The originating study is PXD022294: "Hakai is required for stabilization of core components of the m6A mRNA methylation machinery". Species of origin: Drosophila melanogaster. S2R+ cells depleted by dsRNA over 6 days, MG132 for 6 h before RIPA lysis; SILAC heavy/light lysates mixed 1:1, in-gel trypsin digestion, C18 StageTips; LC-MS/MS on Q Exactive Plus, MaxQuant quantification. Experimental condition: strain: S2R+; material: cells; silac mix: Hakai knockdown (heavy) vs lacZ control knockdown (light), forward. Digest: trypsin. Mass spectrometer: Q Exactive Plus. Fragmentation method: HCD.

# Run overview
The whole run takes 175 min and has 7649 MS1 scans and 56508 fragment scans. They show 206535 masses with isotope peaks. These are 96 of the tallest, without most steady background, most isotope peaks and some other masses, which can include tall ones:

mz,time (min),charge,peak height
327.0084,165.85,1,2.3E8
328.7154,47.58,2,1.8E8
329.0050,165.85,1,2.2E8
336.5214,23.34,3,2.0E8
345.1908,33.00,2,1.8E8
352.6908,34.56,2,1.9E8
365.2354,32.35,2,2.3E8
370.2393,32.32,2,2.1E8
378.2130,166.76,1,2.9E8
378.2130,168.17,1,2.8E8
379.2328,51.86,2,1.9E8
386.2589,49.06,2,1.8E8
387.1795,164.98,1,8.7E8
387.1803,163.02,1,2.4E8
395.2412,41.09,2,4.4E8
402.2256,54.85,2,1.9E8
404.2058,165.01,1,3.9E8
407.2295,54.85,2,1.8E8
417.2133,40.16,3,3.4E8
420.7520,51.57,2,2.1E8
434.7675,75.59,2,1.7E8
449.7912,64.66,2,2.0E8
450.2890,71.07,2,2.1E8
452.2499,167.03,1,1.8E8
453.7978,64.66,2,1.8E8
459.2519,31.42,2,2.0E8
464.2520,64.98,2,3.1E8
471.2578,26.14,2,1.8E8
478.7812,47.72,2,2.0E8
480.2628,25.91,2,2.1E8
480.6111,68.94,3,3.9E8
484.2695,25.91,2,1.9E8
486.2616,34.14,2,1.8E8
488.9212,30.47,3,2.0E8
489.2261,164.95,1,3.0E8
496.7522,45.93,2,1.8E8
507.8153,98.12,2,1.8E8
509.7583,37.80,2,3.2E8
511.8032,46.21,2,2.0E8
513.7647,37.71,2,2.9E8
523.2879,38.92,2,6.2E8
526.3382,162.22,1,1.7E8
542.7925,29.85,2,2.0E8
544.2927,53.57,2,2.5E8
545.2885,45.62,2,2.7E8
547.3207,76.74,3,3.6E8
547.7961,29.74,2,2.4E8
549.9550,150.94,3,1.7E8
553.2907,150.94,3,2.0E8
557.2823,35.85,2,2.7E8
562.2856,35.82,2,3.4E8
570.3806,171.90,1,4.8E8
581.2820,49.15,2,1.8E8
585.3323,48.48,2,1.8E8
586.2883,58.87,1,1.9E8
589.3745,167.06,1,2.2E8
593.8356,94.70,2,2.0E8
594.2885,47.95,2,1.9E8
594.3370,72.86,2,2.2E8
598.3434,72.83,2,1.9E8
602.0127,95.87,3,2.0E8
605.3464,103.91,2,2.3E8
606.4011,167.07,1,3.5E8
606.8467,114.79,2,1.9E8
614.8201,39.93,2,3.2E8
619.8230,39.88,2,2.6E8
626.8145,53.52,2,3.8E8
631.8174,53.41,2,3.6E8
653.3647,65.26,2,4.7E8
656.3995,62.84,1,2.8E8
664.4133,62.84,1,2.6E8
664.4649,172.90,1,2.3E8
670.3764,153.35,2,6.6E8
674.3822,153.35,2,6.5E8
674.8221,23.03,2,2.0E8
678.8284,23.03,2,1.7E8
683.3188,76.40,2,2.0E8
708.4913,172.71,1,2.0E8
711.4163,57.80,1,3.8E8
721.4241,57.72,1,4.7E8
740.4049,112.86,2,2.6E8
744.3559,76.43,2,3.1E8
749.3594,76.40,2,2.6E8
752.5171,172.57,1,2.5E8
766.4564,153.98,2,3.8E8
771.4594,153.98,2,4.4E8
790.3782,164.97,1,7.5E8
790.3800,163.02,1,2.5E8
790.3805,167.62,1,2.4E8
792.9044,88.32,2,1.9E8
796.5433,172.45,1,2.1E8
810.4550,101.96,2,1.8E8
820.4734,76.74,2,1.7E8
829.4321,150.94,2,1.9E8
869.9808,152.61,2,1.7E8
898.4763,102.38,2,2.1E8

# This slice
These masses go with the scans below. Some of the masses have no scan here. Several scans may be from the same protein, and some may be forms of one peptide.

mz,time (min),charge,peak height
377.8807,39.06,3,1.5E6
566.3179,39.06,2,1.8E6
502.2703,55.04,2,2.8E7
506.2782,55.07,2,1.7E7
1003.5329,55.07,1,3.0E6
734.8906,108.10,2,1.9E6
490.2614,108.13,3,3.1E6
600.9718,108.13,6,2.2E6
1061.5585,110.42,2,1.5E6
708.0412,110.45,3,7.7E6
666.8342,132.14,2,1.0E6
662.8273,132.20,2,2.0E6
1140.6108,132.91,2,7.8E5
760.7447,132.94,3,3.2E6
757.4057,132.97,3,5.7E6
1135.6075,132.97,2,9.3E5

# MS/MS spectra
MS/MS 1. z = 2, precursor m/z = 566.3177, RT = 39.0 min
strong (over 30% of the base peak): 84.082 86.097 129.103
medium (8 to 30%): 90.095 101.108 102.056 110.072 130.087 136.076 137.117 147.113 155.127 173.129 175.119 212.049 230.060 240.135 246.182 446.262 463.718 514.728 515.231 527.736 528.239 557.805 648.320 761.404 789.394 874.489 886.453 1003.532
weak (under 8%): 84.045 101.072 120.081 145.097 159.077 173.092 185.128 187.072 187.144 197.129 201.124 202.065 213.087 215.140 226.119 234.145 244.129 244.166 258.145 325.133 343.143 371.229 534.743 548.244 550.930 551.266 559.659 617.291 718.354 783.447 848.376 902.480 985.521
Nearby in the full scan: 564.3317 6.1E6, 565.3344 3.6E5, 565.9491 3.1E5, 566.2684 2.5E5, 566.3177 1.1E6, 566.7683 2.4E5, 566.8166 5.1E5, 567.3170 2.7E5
Labelled peaks: 129.10: y1-H2O; 84.08: imm. K-NH3; 86.10: imm. L/I; 147.11: y1; 246.18: y2; 1003.53: y9; 557.81: prec-NH3^2; 874.49: y8; 240.14: b2-H2O; 886.45: b8; 130.09: y1-NH3; 761.40: y7; 102.06: imm. E; 648.32: y6; 446.26: y4; 101.11: a1; 84.05: imm. E-H2O; 258.15: b2; 985.52: b9; 371.23: b3
Candidate: KELLSDAEVK
Posterior probability: 99%

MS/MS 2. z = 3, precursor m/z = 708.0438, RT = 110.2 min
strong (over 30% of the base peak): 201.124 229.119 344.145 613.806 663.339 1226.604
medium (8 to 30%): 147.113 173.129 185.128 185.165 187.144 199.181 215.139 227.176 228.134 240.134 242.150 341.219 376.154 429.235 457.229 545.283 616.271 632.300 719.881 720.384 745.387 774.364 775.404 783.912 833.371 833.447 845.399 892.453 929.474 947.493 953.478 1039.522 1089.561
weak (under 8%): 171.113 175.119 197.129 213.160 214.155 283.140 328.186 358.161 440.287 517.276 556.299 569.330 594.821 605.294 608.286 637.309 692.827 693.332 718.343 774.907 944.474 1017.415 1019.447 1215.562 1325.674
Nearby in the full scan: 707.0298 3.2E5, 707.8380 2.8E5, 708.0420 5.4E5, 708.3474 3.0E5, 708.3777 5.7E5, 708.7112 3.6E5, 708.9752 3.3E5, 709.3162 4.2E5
Labelled peaks: 613.81: y11^2; 1226.60: y11; 344.15: b3; 201.12: a2; 663.34: y12^2; 229.12: b2; 341.22: int IVQ; 457.23: b4; 429.24: a4; 775.40: y14-NH3^2; 228.13: int VQ; 783.91: y14^2; 833.45: y15^2; 242.15: int QI; 845.40: y7; 720.38: y13^2 iso1; 719.88: y13^2; 947.49: y17^2; 774.36: y6; 185.17: int IV-CO; 175.12: y1; 283.14: int PGQ; 556.30: b5; 774.91: y14-H2O^2; 358.16: int EDI; 213.16: int IV; 637.31: y5; 1325.67: y12; 328.19: int DIV; 197.13: int VP; 944.47: y8; 440.29: int VQIV; 605.29: y11-NH3^2; 214.16: int QI-CO; 171.11: int VA
Candidate: VEDIVQIVPGQVAHNFSNR
Posterior probability: 99%

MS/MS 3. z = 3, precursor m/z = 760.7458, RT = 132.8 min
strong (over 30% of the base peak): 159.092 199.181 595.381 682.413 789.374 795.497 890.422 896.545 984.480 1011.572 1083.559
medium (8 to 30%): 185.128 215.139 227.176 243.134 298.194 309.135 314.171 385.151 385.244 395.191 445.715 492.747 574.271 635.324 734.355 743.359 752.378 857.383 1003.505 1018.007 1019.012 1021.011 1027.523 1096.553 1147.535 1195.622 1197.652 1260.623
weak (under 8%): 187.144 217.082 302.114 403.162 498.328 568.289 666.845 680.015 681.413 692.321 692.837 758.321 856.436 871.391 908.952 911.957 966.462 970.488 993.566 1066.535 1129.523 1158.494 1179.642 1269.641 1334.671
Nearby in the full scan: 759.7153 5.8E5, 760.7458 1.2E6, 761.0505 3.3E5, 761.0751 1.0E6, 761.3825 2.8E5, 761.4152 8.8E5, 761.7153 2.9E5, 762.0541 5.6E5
Labelled peaks: 682.41: y6; 595.38: y5; 1083.56: b9; 1011.57: y9; 199.18: a2; 795.50: y7; 159.09: imm. W; 896.55: y8; 1197.65: y10; 215.14: int TL; 1027.52: y17^2; 227.18: b2; 743.36: b12^2; 1019.01: y17-NH3^2; 298.19: y5^2; 734.36: b12-H2O^2; 492.75: b8^2; 635.32: b10^2; 385.24: y3; 185.13: y1; 385.15: int WDT-H2O; 302.11: int WD; 993.57: y9-H2O; 187.14: int TL-CO; 1269.64: b10; 692.84: b11^2; 1179.64: y10-H2O; 403.16: int WDT; 217.08: int DT; 498.33: y4; 1066.54: b9-NH3; 856.44: b7
Candidate: LLNSYHQQVWDTLSPILSR(+10.01)
Posterior probability: 90%

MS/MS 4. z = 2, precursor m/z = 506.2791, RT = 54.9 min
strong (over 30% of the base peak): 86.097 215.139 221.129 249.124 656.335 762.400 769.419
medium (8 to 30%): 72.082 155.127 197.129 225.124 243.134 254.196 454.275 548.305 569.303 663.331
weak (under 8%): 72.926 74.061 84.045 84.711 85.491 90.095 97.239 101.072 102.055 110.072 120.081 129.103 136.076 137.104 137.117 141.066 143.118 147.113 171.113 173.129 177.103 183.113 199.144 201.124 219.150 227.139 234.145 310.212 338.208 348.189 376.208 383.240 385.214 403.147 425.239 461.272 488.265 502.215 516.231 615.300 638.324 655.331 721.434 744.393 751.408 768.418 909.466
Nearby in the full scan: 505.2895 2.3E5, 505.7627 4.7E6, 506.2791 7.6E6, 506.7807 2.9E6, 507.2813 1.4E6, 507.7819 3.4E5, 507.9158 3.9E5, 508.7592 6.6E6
Labelled peaks: 86.10: imm. L/I; 656.34: y6; 215.14: a2; 769.42: y7; 243.13: b2; 569.30: y5; 254.20: y2; 454.28: y4; 155.13: y1; 72.08: imm. V; 225.12: b2-H2O; 201.12: int LS; 338.21: b3-H2O; 403.15: int SDAE; 385.21: y7^2; 173.13: int LS-CO; 102.06: a1; 84.05: imm. E-H2O; 137.12: y1-H2O; 376.21: y7-H2O^2; 383.24: y3; 425.24: b4-H2O; 638.32: y6-H2O; 751.41: y7-H2O; 183.11: int LS-H2O
Candidate: ELLSDAEVK(+8.01)
Posterior probability: 99%

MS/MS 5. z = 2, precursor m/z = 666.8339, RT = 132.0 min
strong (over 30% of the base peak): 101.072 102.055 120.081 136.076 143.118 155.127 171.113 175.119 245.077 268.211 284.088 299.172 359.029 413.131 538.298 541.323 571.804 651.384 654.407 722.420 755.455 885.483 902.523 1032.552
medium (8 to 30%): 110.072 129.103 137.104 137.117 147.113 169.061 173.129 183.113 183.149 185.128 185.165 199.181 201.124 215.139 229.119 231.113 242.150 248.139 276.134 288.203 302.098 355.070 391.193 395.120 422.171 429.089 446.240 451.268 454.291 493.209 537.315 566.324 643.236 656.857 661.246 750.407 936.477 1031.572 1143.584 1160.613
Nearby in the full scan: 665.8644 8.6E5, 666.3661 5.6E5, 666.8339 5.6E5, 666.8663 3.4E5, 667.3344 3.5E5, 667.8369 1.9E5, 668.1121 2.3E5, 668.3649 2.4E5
Labelled peaks: 755.46: y6; 120.08: imm. F; 902.52: y7; 541.32: y4; 155.13: y1; 284.09: b3-H2O; 654.41: y5; 413.13: b4-H2O; 102.06: a1; 268.21: y2; 137.12: y1-H2O; 454.29: y3; 169.06: b2-H2O; 302.10: b3; 661.25: b6-H2O; 1031.57: y8
Candidate: EGDEFTLSWLK(+8.01)
Posterior probability: 99%

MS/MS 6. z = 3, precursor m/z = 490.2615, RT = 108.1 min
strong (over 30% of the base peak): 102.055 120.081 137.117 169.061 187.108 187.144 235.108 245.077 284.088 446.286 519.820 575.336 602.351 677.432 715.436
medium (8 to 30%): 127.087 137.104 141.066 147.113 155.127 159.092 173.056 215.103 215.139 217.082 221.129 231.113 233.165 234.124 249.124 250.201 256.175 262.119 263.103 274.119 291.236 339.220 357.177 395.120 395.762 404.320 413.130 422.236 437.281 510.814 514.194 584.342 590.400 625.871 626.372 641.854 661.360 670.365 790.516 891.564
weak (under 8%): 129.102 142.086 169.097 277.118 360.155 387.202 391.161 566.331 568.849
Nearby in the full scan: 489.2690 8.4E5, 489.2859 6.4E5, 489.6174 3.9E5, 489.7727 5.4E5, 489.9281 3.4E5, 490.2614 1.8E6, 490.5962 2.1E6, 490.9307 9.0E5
Relative to scan 5, this peptide measures about 136.11 Da heavier. Shared peaks include that scan's y1. Moved by the same mass: that scan's y2 to 404.32 (y3 here), y3 to 590.40 (y4 here), y4 to 677.43 (y5 here), y5 to 790.52 (y6 here), y6 to 891.56 (y7 here).
Labelled peaks: 120.08: imm. F; 677.43: y5; 519.82: y8^2; 575.34: y9-H2O^2; 446.29: y7^2; 169.06: b2-H2O; 187.14: int TL-CO; 137.12: y1-H2O; 245.08: int DE; 102.06: a1; 284.09: b3-H2O; 790.52: y6; 155.13: y1; 395.76: y6^2; 339.22: y5^2; 891.56: y7; 291.24: y2; 590.40: y4; 404.32: y3; 413.13: b4-H2O; 249.12: int FT; 215.14: int TL; 221.13: int FT-CO; 584.34: y9^2; 641.85: y10^2; 159.09: imm. W; 231.11: int FT-H2O; 217.08: int DE-CO; 274.12: int SW; 250.20: int LK(+8.01); 670.37: y11^2; 437.28: y7-H2O^2; 661.36: y11-H2O^2; 510.81: y8-H2O^2; 173.06: int GD; 277.12: int EF; 387.20: int LSW
Candidate: EGDEFTLSWLK(+8.01)K(+8.01)
Posterior probability: 99%

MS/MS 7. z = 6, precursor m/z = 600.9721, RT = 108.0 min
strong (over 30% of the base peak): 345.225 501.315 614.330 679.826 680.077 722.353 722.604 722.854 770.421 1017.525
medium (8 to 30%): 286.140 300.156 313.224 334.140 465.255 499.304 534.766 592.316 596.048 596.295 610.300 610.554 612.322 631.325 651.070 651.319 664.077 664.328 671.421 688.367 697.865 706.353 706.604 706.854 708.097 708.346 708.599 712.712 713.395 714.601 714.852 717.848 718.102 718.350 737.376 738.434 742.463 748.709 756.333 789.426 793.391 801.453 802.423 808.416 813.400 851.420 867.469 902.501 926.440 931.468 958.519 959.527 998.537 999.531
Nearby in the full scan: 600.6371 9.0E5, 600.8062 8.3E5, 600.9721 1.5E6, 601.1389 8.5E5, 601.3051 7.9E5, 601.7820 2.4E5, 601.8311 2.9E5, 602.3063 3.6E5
Labelled peaks: 614.33: b5; 345.23: y3; 770.42: b7; 501.32: y5; 802.42: y8; 931.47: y9; 706.85: b13^2; 713.40: b6; 748.71: y22^3; 286.14: int GLD; 697.87: y13^2; 813.40: y24^3; 998.54: b9; 631.33: y18^3; 612.32: y17^3; 499.30: b4; 313.22: b3; 534.77: y10^2; 867.47: y9-CH4SO
Candidate: KALWDVGLDYGHGTGHGVGHFLNVHEGPM(+15.99)GVGIR at M+2
Posterior probability: 98%

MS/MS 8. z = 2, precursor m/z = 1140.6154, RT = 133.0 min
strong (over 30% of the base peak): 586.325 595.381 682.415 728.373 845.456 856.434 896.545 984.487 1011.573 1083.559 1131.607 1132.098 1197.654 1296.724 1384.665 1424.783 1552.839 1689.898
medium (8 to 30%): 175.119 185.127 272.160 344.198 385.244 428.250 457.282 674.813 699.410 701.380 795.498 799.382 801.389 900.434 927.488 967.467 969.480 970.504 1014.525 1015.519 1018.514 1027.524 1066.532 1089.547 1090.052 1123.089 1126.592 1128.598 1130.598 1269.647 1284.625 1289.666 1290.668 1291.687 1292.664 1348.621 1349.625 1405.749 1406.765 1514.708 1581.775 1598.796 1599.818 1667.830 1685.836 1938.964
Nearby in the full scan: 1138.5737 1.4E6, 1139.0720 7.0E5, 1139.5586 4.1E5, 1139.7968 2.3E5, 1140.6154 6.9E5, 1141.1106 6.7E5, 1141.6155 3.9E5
Same neutral mass as scan 3, in a different charge state and at about the same time. Recurring here: scan 3's y3, y5, y6, y7, y8, y9, y10 and y17^2.
Labelled peaks: 1197.65: y10; 1132.10: prec-NH3^2; 595.38: y5; 896.55: y8; 1083.56: b9; 682.42: y6; 1424.78: y12; 984.49: b8; 845.46: y14^2; 728.37: b6; 1296.72: y11; 1384.67: b11; 856.43: b7; 1552.84: y13; 1131.61: prec-H2O^2; 1689.90: y14; 1011.57: y9; 1027.52: y17^2; 185.13: y1; 1685.84: b14; 385.24: y3; 795.50: y7; 1406.77: y12-H2O; 1269.65: b10; 272.16: y2; 1667.83: b14-H2O; 1598.80: b13; 428.25: b4; 1066.53: b9-NH3; 967.47: b8-NH3; 970.50: y16^2; 1581.78: b13-NH3; 1018.51: y17-H2O^2
Candidate: LLNSYHQQVWDTLSPILSR(+10.01)
Posterior probability: 90%

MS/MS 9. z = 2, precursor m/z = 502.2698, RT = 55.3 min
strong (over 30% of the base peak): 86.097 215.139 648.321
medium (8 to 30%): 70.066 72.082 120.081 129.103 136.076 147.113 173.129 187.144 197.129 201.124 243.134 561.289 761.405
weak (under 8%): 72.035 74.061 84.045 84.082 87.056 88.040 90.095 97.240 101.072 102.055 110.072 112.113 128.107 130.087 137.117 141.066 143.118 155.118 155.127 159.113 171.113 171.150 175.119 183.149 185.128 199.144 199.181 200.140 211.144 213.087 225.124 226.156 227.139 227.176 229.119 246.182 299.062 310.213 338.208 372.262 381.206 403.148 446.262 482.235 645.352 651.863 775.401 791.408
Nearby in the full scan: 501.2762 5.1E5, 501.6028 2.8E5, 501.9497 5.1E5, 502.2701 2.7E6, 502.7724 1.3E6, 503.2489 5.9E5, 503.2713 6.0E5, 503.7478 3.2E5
Compared with scan 4, this peptide measures about 8.02 Da lighter. Recurring here: scan 4's b2. Moved by the same mass: that scan's y1 to 147.11, y2 to 246.18, y4 to 446.26, y5 to 561.29, y6 to 648.32.
Labelled peaks: 86.10: imm. L/I; 648.32: y6; 215.14: a2; 761.41: y7; 72.08: imm. V; 243.13: b2; 129.10: y1-H2O; 173.13: int LS-CO; 147.11: y1; 201.12: int LS; 561.29: y5; 84.08: imm. K-NH3; 102.06: a1; 246.18: y2; 446.26: y4; 84.05: imm. E-H2O; 225.12: b2-H2O; 130.09: y1-NH3; 88.04: imm. D; 338.21: b3-H2O; 381.21: y7^2; 199.18: int LL-CO; 403.15: int SDAE; 229.12: int EV; 227.18: int LL
Candidate: ELLSDAEVK
Posterior probability: 99%

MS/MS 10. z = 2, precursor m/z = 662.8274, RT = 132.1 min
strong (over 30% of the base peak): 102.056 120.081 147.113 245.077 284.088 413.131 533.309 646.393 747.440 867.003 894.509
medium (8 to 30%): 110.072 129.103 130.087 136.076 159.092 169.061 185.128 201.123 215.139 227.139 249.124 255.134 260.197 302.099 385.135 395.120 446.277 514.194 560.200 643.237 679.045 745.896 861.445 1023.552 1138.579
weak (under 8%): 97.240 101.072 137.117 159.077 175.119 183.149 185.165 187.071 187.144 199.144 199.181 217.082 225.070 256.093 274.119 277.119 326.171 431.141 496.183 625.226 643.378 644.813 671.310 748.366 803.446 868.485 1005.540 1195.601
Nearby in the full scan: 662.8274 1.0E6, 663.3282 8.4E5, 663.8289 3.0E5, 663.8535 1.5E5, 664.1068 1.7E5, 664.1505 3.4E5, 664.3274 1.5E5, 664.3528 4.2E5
Relative to scan 5, this peptide measures about 8.01 Da lighter. Shared peaks include scan 5's b3. Shifted by that mass: that scan's y1 to 147.11, y2 to 260.20, y3 to 446.28, y4 to 533.31, y5 to 646.39.
Labelled peaks: 747.44: y6; 533.31: y4; 894.51: y7; 284.09: b3-H2O; 646.39: y5; 413.13: b4-H2O; 245.08: int DE; 147.11: y1; 120.08: imm. F; 102.06: a1; 260.20: y2; 446.28: y3; 130.09: y1-NH3; 129.10: y1-H2O; 1023.55: y8; 169.06: b2-H2O; 302.10: b3; 560.20: b5-H2O; 159.09: imm. W; 201.12: int LS; 1138.58: y9; 249.12: int FT; 215.14: int TL; 274.12: int SW; 431.14: b4; 187.14: int TL-CO; 187.07: b2; 277.12: int EF; 159.08: a2; 217.08: int DE-CO; 1195.60: y10; 1005.54: y8-H2O
Candidate: EGDEFTLSWLK
Posterior probability: 99%

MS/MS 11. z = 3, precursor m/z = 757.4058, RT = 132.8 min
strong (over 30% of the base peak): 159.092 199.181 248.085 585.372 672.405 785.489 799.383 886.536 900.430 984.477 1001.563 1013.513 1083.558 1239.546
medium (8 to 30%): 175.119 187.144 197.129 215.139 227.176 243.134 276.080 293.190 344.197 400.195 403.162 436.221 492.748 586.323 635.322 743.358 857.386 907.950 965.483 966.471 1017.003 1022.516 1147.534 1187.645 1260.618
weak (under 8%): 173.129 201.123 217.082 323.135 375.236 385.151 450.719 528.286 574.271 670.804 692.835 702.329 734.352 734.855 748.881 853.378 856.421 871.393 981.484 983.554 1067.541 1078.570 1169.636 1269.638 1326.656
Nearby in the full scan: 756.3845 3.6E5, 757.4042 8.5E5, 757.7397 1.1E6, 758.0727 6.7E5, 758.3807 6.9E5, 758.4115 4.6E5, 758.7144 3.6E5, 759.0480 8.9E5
Relative to scan 3, this peptide measures about 10.02 Da lighter. Recurring here: scan 3's b2, b8^2, b9, b10, b10^2, b11^2 and b12^2. Shifted by that mass, divided by the ion's charge: that scan's y5 to 585.37, y5^2 to 293.19, y6 to 672.41, y7 to 785.49, y8 to 886.54.
Labelled peaks: 672.41: y6; 585.37: y5; 1083.56: b9; 1001.56: y9; 199.18: a2; 886.54: y8; 159.09: imm. W; 1013.51: y17-H2O^2; 785.49: y7; 1187.65: y10; 227.18: b2; 1022.52: y17^2; 215.14: int TL; 743.36: b12^2; 293.19: y5^2; 966.47: b8-H2O; 492.75: b8^2; 635.32: b10^2; 175.12: y1; 197.13: int TL-H2O; 187.14: int TL-CO; 403.16: int WDT; 692.84: b11^2; 173.13: int LS-CO; 1169.64: y10-H2O; 201.12: int LS; 385.15: int WDT-H2O; 734.86: b12-H2O^2 iso1; 983.55: y9-H2O; 1269.64: b10; 734.35: b12-H2O^2; 375.24: y3; 217.08: int DT
Candidate: LLNSYHQQVWDTLSPILSR
Posterior probability: 99%

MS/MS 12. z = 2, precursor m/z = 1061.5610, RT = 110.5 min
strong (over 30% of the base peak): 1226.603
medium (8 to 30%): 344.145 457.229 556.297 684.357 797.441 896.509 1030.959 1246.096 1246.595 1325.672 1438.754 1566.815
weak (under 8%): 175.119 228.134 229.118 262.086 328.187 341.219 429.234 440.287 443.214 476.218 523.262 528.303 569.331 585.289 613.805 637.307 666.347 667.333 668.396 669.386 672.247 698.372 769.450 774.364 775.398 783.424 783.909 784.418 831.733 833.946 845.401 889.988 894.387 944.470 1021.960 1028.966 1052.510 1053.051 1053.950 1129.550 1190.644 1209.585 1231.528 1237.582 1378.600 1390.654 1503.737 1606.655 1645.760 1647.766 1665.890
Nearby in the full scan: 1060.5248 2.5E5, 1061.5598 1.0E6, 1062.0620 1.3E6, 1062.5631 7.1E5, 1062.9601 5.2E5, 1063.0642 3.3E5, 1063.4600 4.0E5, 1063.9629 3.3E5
The same neutral mass as scan 2, in a different charge state and at about the same time. Shared peaks include scan 2's y5, y6, y7, y8, y11, y11^2, y12 and y14^2.
Labelled peaks: 1226.60: y11; 1325.67: y12; 797.44: b7; 684.36: b6; 457.23: b4; 1438.75: y13; 344.15: b3; 556.30: b5; 1566.82: y14; 896.51: b8; 341.22: int IVQ; 845.40: y7; 429.23: a4; 1053.05: prec-NH3^2; 637.31: y5; 784.42: y14^2 iso1; 613.81: y11^2; 1129.55: y10; 769.45: a7; 774.36: y6; 1665.89: y15; 783.91: y14^2; 944.47: y8; 666.35: b6-H2O; 229.12: b2; 440.29: int VQIV; 889.99: y16^2; 228.13: int VQ; 523.26: y4; 1209.59: y11-NH3; 175.12: y1; 528.30: a5; 667.33: b6-NH3; 775.40: y14-NH3^2; 328.19: int DIV
Candidate: VEDIVQIVPGQVAHNFSNR
Posterior probability: 99%

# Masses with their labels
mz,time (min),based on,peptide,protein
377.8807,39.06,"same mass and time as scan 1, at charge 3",KELLSDAEVK,ApepP
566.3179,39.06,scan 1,KELLSDAEVK,ApepP
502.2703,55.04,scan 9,ELLSDAEVK,ApepP
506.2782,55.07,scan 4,ELLSDAEVK(+8.01),ApepP
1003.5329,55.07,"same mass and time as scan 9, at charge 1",ELLSDAEVK,ApepP
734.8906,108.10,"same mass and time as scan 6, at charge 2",EGDEFTLSWLK(+8.01)K(+8.01),ApepP
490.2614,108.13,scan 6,EGDEFTLSWLK(+8.01)K(+8.01),ApepP
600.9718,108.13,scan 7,KALWDVGLDYGHGTGHGVGHFLNVHEGPM(+15.99)GVGIR at M+2,ApepP
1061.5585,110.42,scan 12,VEDIVQIVPGQVAHNFSNR,ApepP
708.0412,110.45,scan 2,VEDIVQIVPGQVAHNFSNR,ApepP
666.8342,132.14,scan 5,EGDEFTLSWLK(+8.01),ApepP
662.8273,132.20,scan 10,EGDEFTLSWLK,ApepP
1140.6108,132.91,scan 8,LLNSYHQQVWDTLSPILSR(+10.01),ApepP
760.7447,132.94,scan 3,LLNSYHQQVWDTLSPILSR(+10.01),ApepP
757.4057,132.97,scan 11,LLNSYHQQVWDTLSPILSR,ApepP
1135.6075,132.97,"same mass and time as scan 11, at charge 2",LLNSYHQQVWDTLSPILSR,ApepP

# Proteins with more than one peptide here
- Scans 1, 2, 3, 4, 5, 6, 7, 8, 9, 10, 11 and 12: 7 peptides of Xaa-Pro aminopeptidase ApepP (ApepP, Q9VJG0). These scans cover residues 467-500, 530-548 and 568-608 of its 613 residues.